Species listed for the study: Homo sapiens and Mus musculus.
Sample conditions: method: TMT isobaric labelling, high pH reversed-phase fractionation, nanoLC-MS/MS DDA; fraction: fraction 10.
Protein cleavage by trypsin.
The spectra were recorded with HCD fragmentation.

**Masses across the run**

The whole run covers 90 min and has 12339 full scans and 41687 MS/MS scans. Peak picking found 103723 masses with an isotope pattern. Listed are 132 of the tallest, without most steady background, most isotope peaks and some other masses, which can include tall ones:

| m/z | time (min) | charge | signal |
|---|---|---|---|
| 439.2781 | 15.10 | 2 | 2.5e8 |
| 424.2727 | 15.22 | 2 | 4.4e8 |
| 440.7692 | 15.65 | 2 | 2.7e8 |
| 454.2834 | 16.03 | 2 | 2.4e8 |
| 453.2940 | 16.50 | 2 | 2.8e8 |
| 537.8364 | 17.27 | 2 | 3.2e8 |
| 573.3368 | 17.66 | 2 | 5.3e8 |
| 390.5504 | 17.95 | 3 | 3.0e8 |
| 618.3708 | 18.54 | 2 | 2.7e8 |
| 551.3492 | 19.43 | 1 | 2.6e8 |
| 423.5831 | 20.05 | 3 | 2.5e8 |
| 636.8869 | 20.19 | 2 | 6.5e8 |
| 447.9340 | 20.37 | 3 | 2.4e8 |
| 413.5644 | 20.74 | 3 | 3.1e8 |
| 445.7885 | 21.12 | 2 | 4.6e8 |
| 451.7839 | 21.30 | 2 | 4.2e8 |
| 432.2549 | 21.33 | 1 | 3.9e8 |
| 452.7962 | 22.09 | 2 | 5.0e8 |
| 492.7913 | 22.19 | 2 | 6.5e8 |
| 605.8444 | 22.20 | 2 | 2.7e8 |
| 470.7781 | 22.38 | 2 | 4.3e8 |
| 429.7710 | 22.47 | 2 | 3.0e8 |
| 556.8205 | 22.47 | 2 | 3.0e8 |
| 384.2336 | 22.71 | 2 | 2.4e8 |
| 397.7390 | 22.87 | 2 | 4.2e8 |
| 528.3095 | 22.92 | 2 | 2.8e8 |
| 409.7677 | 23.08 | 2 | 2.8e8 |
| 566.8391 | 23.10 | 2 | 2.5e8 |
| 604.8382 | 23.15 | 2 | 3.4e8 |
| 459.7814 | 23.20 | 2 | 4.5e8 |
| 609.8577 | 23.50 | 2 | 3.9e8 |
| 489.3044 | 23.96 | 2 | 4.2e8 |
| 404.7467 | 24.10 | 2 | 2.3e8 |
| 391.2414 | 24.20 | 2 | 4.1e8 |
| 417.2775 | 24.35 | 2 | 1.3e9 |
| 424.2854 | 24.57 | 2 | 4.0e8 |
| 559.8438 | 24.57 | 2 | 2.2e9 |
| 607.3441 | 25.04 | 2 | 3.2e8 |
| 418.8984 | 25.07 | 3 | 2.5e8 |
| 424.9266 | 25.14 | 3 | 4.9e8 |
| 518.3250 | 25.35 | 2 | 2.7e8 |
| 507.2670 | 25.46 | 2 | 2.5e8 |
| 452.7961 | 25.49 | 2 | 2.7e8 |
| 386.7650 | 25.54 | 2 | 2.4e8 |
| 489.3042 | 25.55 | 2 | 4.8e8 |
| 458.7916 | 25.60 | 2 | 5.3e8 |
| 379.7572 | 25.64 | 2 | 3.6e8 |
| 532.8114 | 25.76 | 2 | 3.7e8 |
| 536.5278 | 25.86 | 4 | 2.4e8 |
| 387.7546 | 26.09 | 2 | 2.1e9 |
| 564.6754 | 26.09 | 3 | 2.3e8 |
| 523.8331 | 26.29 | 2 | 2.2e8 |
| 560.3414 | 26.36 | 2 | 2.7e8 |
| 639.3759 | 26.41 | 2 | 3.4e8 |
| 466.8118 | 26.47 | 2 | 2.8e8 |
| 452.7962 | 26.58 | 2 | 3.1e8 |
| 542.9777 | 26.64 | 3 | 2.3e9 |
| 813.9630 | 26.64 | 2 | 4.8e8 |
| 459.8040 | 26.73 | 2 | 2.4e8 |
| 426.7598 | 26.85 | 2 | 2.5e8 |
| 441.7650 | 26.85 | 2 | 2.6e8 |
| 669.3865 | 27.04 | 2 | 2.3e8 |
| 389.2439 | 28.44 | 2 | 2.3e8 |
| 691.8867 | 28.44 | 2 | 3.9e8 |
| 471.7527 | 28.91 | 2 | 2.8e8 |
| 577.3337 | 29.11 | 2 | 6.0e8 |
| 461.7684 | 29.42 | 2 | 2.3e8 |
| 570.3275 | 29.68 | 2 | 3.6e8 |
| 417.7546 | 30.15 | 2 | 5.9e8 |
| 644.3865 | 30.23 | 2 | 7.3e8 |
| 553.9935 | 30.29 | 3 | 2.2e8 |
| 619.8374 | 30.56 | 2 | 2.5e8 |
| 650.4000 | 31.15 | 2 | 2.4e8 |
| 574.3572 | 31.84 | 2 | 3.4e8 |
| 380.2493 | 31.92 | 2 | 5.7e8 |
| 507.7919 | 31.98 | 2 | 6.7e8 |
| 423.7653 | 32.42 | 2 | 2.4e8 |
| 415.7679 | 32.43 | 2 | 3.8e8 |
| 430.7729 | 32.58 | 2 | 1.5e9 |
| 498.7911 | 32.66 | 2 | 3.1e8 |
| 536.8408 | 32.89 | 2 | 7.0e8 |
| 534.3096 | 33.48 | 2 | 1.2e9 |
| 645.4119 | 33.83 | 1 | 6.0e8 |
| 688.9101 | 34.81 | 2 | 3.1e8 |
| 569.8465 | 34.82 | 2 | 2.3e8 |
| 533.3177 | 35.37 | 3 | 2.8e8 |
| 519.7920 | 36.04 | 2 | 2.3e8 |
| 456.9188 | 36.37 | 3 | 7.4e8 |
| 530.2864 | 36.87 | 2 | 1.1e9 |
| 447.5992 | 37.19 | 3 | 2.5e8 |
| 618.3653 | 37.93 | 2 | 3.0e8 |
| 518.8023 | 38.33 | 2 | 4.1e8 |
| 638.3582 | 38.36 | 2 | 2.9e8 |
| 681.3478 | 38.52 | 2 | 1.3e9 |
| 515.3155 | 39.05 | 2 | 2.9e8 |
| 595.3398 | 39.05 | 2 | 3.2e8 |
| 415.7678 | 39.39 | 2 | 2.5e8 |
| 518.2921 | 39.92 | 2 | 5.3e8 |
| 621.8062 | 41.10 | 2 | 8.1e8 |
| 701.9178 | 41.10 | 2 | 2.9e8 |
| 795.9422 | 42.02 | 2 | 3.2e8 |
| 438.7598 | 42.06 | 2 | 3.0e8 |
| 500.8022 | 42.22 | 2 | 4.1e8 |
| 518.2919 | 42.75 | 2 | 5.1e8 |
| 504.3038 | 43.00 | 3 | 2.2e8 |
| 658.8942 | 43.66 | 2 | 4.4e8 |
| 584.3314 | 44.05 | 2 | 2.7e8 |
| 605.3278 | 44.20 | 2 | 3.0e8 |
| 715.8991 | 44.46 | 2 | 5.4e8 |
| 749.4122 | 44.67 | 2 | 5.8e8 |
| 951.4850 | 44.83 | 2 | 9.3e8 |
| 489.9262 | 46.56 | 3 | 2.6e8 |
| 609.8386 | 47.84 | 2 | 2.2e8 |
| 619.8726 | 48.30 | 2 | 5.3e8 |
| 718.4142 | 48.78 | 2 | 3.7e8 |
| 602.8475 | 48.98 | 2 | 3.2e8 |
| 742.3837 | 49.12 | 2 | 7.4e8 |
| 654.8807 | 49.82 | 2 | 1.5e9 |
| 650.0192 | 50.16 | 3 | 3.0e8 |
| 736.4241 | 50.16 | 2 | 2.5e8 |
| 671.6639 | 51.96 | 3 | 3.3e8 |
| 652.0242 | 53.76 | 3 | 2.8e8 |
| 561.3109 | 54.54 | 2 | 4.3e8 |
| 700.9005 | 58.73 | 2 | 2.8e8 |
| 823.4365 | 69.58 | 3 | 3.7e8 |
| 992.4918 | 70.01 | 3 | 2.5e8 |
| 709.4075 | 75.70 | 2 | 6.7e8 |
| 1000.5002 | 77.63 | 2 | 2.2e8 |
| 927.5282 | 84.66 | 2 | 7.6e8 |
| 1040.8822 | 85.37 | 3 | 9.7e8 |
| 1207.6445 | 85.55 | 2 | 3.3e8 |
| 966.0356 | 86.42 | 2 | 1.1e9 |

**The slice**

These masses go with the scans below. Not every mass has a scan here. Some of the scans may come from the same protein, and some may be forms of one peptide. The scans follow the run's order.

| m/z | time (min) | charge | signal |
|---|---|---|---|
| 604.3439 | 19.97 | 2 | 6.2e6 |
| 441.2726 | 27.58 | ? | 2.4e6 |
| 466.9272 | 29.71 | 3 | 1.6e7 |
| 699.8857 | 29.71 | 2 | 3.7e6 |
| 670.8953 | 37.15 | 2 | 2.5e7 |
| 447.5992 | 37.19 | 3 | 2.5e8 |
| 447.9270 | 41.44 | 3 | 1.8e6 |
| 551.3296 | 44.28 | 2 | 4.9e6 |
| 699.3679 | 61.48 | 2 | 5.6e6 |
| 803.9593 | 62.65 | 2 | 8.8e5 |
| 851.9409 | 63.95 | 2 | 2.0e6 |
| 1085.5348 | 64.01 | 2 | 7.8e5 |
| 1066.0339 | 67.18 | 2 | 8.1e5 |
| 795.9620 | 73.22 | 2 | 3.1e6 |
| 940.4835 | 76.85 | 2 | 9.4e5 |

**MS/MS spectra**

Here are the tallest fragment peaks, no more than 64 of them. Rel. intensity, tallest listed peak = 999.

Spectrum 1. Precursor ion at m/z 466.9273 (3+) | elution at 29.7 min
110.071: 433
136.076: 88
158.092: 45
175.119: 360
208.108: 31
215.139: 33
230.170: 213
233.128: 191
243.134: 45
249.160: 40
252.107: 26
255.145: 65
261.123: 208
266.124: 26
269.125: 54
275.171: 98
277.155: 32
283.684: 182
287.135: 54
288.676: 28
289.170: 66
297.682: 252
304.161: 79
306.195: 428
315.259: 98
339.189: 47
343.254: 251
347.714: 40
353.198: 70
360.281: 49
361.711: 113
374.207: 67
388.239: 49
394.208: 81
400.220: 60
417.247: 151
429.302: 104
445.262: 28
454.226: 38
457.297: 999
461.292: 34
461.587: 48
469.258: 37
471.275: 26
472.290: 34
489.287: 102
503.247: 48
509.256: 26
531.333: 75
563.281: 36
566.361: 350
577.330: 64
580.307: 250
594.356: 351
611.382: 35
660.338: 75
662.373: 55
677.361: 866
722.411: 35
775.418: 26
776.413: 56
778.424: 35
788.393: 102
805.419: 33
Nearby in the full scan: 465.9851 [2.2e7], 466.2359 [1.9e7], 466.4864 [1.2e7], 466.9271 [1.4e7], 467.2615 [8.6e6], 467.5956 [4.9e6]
Interpreted peaks: y1 (175.12), y2 (304.16), y3 (417.25), y4 (580.31), y5 (677.36), y6 (805.42), b1 (343.25), b2 (457.30), b3 (594.36), b3^2+ (297.68), b4 (722.41), b4^2+ (361.71), y1-NH3 (158.09), y2-NH3 (287.14), y3-NH3 (400.22), y4-NH3 (563.28), y5-NH3 (660.34), y6-NH3 (788.39), y6-H2O^2+ (394.21), b3-NH3 (577.33), b3-H2O^2+ (288.68), b3-NH3^2+ (289.17), b4-NH3^2+ (353.20), a1 (315.26), a2 (429.30), a3 (566.36), internal LE-CO (215.14), internal PY-CO (233.13), internal LE (243.13), internal YL-CO (249.16), internal NH (252.11), internal PY (261.12), internal HQ (266.12), internal YL (277.16), internal PYL (374.21), internal PYLE (503.25), immonium H (110.07), immonium Y (136.08), whole tag (230.17)
Candidates:
  (tmt)-INHQPYLER, probability 99%
Protein: Probable ATP-dependent RNA helicase DDX17 (Ddx17, Q501J6)

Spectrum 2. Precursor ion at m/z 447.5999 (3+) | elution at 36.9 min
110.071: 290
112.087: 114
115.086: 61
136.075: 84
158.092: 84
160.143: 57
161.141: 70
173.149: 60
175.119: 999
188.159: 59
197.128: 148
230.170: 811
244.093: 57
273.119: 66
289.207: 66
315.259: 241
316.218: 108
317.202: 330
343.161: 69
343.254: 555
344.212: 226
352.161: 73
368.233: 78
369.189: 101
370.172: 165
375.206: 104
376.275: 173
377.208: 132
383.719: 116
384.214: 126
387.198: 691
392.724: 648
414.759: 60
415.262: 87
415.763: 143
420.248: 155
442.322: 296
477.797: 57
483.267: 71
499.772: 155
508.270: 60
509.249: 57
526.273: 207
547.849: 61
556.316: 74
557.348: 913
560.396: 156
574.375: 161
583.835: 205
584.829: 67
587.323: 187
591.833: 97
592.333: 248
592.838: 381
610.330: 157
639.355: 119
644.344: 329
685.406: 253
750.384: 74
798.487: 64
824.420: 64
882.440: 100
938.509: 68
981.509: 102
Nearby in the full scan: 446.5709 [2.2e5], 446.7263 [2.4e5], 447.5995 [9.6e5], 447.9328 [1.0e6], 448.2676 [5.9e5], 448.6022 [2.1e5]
Interpreted peaks: y1 (175.12), y3 (387.20), y6^2+ (392.72), y8^2+ (499.77), b1 (343.25), b2 (442.32), b3 (557.35), b4 (685.41), b5 (798.49), b6^2+ (477.80), b8^2+ (583.84), y1-NH3 (158.09), y2-NH3 (273.12), y3-H2O (369.19), y3-NH3 (370.17), y4-NH3 (526.27), y5-NH3 (639.36), y6-H2O^2+ (383.72), y6-NH3^2+ (384.21), y7-NH3 (882.44), y8-NH3 (981.51), a1 (315.26), internal DQ (244.09), internal VDQ (343.16), immonium R-NH3 (112.09), whole tag (230.17)
Candidates:
  (tmt)-IVDQIRPDR, probability 99%
Protein: Probable ATP-dependent RNA helicase DDX17 (Ddx17, Q501J6) (or a close relative)

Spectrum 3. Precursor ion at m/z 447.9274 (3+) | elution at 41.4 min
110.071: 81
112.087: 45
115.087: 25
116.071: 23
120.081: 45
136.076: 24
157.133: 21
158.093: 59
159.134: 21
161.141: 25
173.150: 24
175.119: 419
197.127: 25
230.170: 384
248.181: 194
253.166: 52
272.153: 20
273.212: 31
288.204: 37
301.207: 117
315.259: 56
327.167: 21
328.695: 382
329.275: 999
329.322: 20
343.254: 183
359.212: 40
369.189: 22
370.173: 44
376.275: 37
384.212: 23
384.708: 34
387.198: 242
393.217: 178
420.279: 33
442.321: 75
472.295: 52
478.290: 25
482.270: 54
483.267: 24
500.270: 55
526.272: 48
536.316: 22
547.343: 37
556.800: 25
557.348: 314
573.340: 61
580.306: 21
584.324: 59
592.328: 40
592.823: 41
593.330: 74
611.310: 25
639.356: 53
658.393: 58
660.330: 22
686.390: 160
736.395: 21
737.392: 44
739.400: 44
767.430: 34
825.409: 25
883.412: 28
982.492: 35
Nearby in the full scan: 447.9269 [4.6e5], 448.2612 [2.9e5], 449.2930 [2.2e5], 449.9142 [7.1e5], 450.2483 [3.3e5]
Compared with scan 2, the neutral mass is about 0.98 Da heavier. The peaks in common include scan 2's b1, b2, b3, y1 and y3. Shifted by that mass, divided by the ion's charge: that scan's b4 to 686.39, b6^2+ to 478.29, y6^2+ to 393.22.
Interpreted peaks: y1 (175.12), y3 (387.20), y4^2+ (272.15), y5^2+ (328.70), y6^2+ (393.22), b1 (343.25), b2 (442.32), b3 (557.35), b4 (686.39), b6^2+ (478.29), y1-NH3 (158.09), y3-H2O (369.19), y3-NH3 (370.17), y4-NH3 (526.27), y5-NH3 (639.36), y6-H2O^2+ (384.21), y8-NH3 (982.49), a1 (315.26), a4 (658.39), internal IRPD (482.27), immonium R-NH3 (112.09), whole tag (230.17)
Candidates:
  (tmt)-IVDQ(deam)IRPDR, probability 99%
Protein: Probable ATP-dependent RNA helicase DDX17 (Ddx17, Q501J6) (or a close relative)

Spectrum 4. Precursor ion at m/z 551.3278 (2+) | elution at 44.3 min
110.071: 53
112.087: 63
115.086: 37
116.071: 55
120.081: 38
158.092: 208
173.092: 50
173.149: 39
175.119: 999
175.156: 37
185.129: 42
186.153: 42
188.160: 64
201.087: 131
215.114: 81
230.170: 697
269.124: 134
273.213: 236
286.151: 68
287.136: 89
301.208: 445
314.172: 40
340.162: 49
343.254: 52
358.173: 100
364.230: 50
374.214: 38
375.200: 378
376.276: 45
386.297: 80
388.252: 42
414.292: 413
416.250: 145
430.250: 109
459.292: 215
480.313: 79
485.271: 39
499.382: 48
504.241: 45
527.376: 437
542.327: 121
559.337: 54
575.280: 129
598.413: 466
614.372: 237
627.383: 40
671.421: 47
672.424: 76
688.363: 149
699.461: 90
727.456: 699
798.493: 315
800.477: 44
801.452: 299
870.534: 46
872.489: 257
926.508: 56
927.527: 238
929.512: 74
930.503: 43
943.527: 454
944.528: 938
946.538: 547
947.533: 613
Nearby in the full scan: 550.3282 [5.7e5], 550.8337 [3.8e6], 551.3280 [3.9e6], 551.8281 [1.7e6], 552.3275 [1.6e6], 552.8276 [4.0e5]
Interpreted peaks: y1 (175.12), y3 (375.20), y4 (504.24), y5 (575.28), y6 (688.36), y7 (801.45), b1 (301.21), b2 (414.29), b3 (527.38), b4 (598.41), b5 (727.46), b6 (798.49), b7 (927.53), y1-NH3 (158.09), y2-H2O (286.15), y2-NH3 (287.14), y3-NH3 (358.17), a1 (273.21), a2 (386.30), a3 (499.38), a5 (699.46), precursor-H2O^2+ (542.33), internal AE-CO (173.09), internal LA (185.13), internal AE (201.09), internal LAE (314.17), immonium R-NH3 (112.09), whole tag (230.17)
Candidates:
  (tmt)-ALLAEAER, probability 99%
Protein: Alpha-soluble NSF attachment protein (Napa, Q9DB05)

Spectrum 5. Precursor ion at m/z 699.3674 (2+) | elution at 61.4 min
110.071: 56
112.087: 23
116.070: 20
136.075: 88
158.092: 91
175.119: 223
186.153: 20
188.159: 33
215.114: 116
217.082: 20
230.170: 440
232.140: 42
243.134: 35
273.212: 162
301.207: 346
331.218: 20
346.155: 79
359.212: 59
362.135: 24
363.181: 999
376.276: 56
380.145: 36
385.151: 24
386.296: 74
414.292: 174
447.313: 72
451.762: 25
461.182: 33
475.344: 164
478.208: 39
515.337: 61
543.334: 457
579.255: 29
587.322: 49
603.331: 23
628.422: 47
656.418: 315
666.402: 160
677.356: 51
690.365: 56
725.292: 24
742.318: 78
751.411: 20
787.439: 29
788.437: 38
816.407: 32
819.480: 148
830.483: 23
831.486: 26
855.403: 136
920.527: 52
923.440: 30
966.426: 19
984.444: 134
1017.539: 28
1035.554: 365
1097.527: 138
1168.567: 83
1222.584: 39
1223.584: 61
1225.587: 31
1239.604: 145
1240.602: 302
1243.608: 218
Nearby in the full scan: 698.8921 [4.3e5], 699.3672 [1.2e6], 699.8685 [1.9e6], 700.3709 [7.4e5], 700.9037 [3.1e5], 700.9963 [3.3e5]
Interpreted peaks: y1 (175.12), y2 (232.14), y3 (363.18), y4 (478.21), y5 (579.26), y6 (742.32), y7 (855.40), y8 (984.44), y9 (1097.53), b1 (301.21), b2 (414.29), b3 (543.33), b4 (656.42), b5 (819.48), b6 (920.53), b7 (1035.55), y1-NH3 (158.09), y2-NH3 (215.11), y3-NH3 (346.16), y4-NH3 (461.18), y6-NH3 (725.29), y8-H2O (966.43), b7-H2O (1017.54), a1 (273.21), a2 (386.30), a3 (515.34), a4 (628.42), precursor-H2O^2+ (690.37), internal TD (217.08), internal IE (243.13), internal YTD-H2O (362.14), internal YTD (380.15), immonium R-NH3 (112.09), immonium Y (136.08), whole tag (230.17)
Candidates:
  (tmt)-AIEIYTDMGR, probability 99%
Protein: Alpha-soluble NSF attachment protein (Napa, Q9DB05)

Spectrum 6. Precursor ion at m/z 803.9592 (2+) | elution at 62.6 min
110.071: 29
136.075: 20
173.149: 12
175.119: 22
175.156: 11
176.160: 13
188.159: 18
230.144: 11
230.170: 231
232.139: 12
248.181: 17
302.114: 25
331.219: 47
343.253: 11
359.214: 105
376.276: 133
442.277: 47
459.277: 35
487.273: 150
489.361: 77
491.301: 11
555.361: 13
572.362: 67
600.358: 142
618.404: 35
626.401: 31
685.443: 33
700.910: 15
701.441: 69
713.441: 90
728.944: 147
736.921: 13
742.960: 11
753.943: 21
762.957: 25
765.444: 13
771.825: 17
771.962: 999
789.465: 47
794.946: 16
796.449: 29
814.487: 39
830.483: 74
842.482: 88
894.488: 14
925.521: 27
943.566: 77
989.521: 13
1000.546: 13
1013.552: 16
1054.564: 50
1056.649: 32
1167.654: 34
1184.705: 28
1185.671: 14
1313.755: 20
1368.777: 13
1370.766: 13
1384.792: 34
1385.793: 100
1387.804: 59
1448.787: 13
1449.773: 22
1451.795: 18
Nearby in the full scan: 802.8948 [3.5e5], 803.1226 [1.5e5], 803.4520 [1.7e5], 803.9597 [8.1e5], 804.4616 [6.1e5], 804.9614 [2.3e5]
Interpreted peaks: y1 (376.28), y2 (489.36), y3 (618.40), y4 (765.44), y5 (894.49), b1 (359.21), b2 (487.27), b3 (600.36), b4 (713.44), b5 (842.48), b6 (989.52), y4-CH4SO (701.44), y5-CH4SO (830.48), y6-CH4SO (943.57), y7-CH4SO (1056.65), y8-CH4SO (1184.71), b6-CH4SO (925.52), b7-CH4SO (1054.56), b8-CH4SO (1167.65), a1 (331.22), a2 (459.28), a3 (572.36), a4 (685.44), a5 (814.49), precursor-CH4SO^2+ (771.96), whole tag (230.17)
Candidates:
  (tmt)-EQIIEM(ox)ELK(tmt), probability 99%
Protein: Stalled ribosome sensor GCN1 (Gcn1, E9PVA8)

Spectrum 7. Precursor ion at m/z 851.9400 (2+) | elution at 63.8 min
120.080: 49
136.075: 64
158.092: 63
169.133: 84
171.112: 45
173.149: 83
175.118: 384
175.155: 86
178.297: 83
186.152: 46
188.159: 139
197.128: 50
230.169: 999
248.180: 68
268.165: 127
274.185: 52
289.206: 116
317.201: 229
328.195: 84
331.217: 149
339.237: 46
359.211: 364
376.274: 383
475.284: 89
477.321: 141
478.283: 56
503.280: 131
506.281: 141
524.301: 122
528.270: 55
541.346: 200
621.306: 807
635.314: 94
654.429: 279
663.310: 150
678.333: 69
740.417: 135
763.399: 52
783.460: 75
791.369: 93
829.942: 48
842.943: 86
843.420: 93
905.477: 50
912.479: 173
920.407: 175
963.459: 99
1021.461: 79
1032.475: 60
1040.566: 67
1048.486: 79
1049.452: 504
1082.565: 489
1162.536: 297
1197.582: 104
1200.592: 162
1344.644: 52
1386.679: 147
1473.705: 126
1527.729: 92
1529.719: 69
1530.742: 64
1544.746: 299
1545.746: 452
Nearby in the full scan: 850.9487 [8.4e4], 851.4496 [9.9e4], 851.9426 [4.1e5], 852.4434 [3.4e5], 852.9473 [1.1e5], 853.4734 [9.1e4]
Interpreted peaks: y1 (175.12), y2 (274.19), y5 (541.35), y6 (654.43), y7 (783.46), y9 (1040.57), y10 (1200.59), y11 (1386.68), b1 (317.20), b2 (503.28), b3 (663.31), b4 (791.37), b5 (920.41), b6 (1049.45), b7 (1162.54), y1-NH3 (158.09), y3-NH3 (328.20), a1 (289.21), a2 (475.28), a3 (635.31), a6 (1021.46), precursor-H2O^2+ (842.94), precursor-NH3^2+ (843.42), internal PVA (268.17), whole tag (230.17)
Candidates:
  (tmt)-SWC(cam)QEELPVAVR, probability 99%
Protein: Stalled ribosome sensor GCN1 (Gcn1, E9PVA8)

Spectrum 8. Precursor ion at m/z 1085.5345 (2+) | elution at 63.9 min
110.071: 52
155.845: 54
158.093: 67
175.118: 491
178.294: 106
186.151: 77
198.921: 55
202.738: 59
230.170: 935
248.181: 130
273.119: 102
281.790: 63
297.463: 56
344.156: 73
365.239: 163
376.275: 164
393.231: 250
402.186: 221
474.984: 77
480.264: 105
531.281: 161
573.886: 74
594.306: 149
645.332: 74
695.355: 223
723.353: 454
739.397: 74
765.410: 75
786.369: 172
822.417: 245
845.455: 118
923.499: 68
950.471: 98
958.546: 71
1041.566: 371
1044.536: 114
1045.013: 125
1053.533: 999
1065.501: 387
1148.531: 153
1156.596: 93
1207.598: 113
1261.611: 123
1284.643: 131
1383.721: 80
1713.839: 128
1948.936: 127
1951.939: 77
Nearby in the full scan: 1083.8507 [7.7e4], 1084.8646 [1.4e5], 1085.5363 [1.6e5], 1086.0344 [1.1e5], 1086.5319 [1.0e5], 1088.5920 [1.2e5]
Interpreted peaks: y1 (175.12), y5 (531.28), y6 (645.33), y8 (845.46), y9 (958.55), b1 (393.23), b2 (480.26), b3 (594.31), b4 (723.35), b5 (822.42), b6 (950.47), b7 (1065.50), y1-NH3 (158.09), y2-NH3 (273.12), y3-NH3 (344.16), y10-CH4SO (1041.57), y11-CH4SO (1156.60), y12-CH4SO (1284.64), y13-CH4SO (1383.72), y16-CH4SO (1713.84), b8-CH4SO (1148.53), a1 (365.24), a4 (695.36), precursor-CH4SO^2+ (1053.53), whole tag (230.17)
Candidates:
  (tmt)-YSNEVQDM(ox)ILSNAVADR, probability 99%
Protein: Stalled ribosome sensor GCN1 (Gcn1, E9PVA8)

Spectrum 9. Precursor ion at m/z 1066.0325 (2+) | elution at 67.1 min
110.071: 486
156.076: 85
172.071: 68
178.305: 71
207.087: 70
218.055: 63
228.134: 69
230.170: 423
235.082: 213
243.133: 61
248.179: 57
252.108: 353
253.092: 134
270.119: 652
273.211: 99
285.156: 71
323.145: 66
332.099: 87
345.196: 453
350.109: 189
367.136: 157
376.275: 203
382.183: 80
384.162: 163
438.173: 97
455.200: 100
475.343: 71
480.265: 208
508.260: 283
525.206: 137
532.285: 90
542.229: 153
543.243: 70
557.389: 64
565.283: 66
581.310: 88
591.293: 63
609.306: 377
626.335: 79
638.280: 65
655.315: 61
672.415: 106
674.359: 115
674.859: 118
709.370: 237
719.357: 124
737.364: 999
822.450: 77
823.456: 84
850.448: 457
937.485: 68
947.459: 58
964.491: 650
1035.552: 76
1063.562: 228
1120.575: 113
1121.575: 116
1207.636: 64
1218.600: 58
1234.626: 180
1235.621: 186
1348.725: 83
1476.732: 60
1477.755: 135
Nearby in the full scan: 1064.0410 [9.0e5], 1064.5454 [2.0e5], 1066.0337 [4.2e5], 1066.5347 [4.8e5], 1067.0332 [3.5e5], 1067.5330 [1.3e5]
Interpreted peaks: y2 (270.12), y3 (384.16), y4 (455.20), y5 (542.23), y6 (655.32), b1 (345.20), b2 (508.26), b3 (609.31), b4 (737.36), b5 (850.45), b6 (964.49), b7 (1063.56), b8 (1120.58), b9 (1234.63), y2-H2O (252.11), y2-NH3 (253.09), y3-NH3 (367.14), y4-NH3 (438.17), y5-NH3 (525.21), b3-H2O (591.29), b4-H2O (719.36), b6-NH3 (947.46), a2 (480.27), a3 (581.31), a4 (709.37), a5 (822.45), internal GN (172.07), internal IN (228.13), internal LE (243.13), internal GNL (285.16), internal ANH (323.15), immonium H (110.07), whole tag (230.17), b8 isotope (1121.58), b9 isotope (1235.62)
Candidates:
  (tmt)-DYTQINVGNLELSANHN, probability 99%
Protein: Probable ATP-dependent RNA helicase DDX17 (Ddx17, Q501J6)

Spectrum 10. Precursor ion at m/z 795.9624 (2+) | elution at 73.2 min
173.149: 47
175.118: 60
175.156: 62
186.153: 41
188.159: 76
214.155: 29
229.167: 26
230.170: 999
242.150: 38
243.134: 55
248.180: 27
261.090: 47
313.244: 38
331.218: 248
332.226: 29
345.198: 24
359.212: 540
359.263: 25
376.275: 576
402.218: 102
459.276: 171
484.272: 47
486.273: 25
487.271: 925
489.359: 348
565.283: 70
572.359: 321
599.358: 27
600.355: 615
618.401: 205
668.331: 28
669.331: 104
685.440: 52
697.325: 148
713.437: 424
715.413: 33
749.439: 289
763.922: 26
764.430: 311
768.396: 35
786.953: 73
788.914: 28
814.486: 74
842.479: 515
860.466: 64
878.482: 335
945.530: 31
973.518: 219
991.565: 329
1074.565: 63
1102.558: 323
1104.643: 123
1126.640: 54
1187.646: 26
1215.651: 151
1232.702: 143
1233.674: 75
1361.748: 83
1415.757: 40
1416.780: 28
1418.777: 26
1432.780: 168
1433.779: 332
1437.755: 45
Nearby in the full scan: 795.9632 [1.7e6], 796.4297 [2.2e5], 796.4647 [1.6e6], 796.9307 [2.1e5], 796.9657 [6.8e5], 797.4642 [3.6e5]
Relative to scan 6, this peptide measures about 15.99 Da lighter. The peaks in common include that scan's b1, b2, b3, b4, b5, y1, y2 and y3. Moved by the same mass: scan 6's b6 to 973.52, y4 to 749.44, y5 to 878.48.
Interpreted peaks: y1 (376.28), y2 (489.36), y3 (618.40), y4 (749.44), y5 (878.48), y6 (991.57), y7 (1104.64), y8 (1232.70), b1 (359.21), b2 (487.27), b3 (600.36), b4 (713.44), b5 (842.48), b6 (973.52), b7 (1102.56), b8 (1215.65), y5-H2O (860.47), a1 (331.22), a2 (459.28), a3 (572.36), a4 (685.44), a5 (814.49), a6 (945.53), a7 (1074.57), a8 (1187.65), precursor-H2O^2+ (786.95), internal QI-CO (214.16), internal QI (242.15), internal IE (243.13), internal EM (261.09), internal QIIE (484.27), whole tag (230.17)
Candidates:
  (tmt)-EQIIEMELK(tmt), probability 99%
Protein: Stalled ribosome sensor GCN1 (Gcn1, E9PVA8)

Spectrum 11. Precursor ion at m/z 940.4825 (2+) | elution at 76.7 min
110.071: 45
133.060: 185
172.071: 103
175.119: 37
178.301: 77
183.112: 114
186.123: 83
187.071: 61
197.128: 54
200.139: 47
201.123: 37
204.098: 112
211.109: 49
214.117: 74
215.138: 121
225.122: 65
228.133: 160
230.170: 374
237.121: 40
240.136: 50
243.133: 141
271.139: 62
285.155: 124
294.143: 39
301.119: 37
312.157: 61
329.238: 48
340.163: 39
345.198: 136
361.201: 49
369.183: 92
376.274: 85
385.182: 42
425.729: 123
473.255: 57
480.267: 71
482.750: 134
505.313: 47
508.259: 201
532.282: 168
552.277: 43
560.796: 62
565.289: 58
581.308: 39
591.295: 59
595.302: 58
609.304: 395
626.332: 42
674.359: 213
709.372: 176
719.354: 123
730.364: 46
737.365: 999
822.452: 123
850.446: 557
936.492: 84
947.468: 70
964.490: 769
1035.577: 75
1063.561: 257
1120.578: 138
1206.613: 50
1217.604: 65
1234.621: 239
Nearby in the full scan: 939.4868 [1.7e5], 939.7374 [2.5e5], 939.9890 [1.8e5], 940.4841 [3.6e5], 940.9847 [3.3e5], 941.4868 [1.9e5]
Against scan 9, the neutral mass is about 251.10 Da lighter. Shared peaks include that scan's b2, b3, b4, b5, b6, b7, b8 and b9. Moved by the same mass: scan 9's y3 to 133.06 (y1 here), y4 to 204.10 (y2 here).
Interpreted peaks: y1 (133.06), y2 (204.10), b1 (345.20), b2 (508.26), b3 (609.30), b4 (737.37), b5 (850.45), b6 (964.49), b7 (1063.56), b8 (1120.58), b9 (1234.62), y2-NH3 (187.07), b3-H2O (591.30), b4-H2O (719.35), b6-NH3 (947.47), b9-NH3 (1217.60), a2 (480.27), a3 (581.31), a4 (709.37), a5 (822.45), a6 (936.49), internal GN (172.07), internal LS-H2O (183.11), internal NV-CO (186.12), internal IN-CO (200.14), internal LS (201.12), internal NV (214.12), internal LE-CO (215.14), internal LE-H2O (225.12), internal IN (228.13), internal LE (243.13), internal NVG (271.14), internal GNL (285.16), internal NVGN (385.18), whole tag (230.17)
Candidates:
  (tmt)-DYTQINVGNLELSAN, probability 99%
Protein: Probable ATP-dependent RNA helicase DDX17 (Ddx17, Q501J6)

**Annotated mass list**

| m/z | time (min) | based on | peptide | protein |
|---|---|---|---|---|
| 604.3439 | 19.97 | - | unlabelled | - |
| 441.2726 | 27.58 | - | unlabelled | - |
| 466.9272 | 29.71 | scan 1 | (tmt)-INHQPYLER | Ddx17 |
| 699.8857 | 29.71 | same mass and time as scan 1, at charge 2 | (tmt)-INHQPYLER | Ddx17 |
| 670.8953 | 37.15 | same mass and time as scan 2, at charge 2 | (tmt)-IVDQIRPDR | Ddx17 (or a close relative) |
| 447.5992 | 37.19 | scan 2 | (tmt)-IVDQIRPDR | Ddx17 (or a close relative) |
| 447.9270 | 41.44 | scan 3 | (tmt)-IVDQ(deam)IRPDR | Ddx17 (or a close relative) |
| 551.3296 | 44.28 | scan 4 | (tmt)-ALLAEAER | Napa |
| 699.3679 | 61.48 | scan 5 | (tmt)-AIEIYTDMGR | Napa |
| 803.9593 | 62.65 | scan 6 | (tmt)-EQIIEM(ox)ELK(tmt) | Gcn1 |
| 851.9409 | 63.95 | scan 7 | (tmt)-SWC(cam)QEELPVAVR | Gcn1 |
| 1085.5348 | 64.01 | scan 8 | (tmt)-YSNEVQDM(ox)ILSNAVADR | Gcn1 |
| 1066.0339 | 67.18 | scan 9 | (tmt)-DYTQINVGNLELSANHN | Ddx17 |
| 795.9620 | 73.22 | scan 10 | (tmt)-EQIIEMELK(tmt) | Gcn1 |
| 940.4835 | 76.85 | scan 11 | (tmt)-DYTQINVGNLELSAN | Ddx17 |

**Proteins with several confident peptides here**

- Scans 1, 2, 3, 9 and 11: 4 peptides of Probable ATP-dependent RNA helicase DDX17 (Ddx17, Q501J6). These scans cover residues 154-162, 263-271 and 294-310 of its 650 residues. 1 of the peptides could also come from a close relative.
- Scans 4 and 5: 2 peptides of Alpha-soluble NSF attachment protein (Napa, Q9DB05). These scans cover residues 12-19 and 107-116 of its 295 residues.
- Scans 6, 7, 8 and 10: 3 peptides of Stalled ribosome sensor GCN1 (Gcn1, E9PVA8). These scans cover residues 803-811, 937-948 and 2505-2521 of its 2671 residues.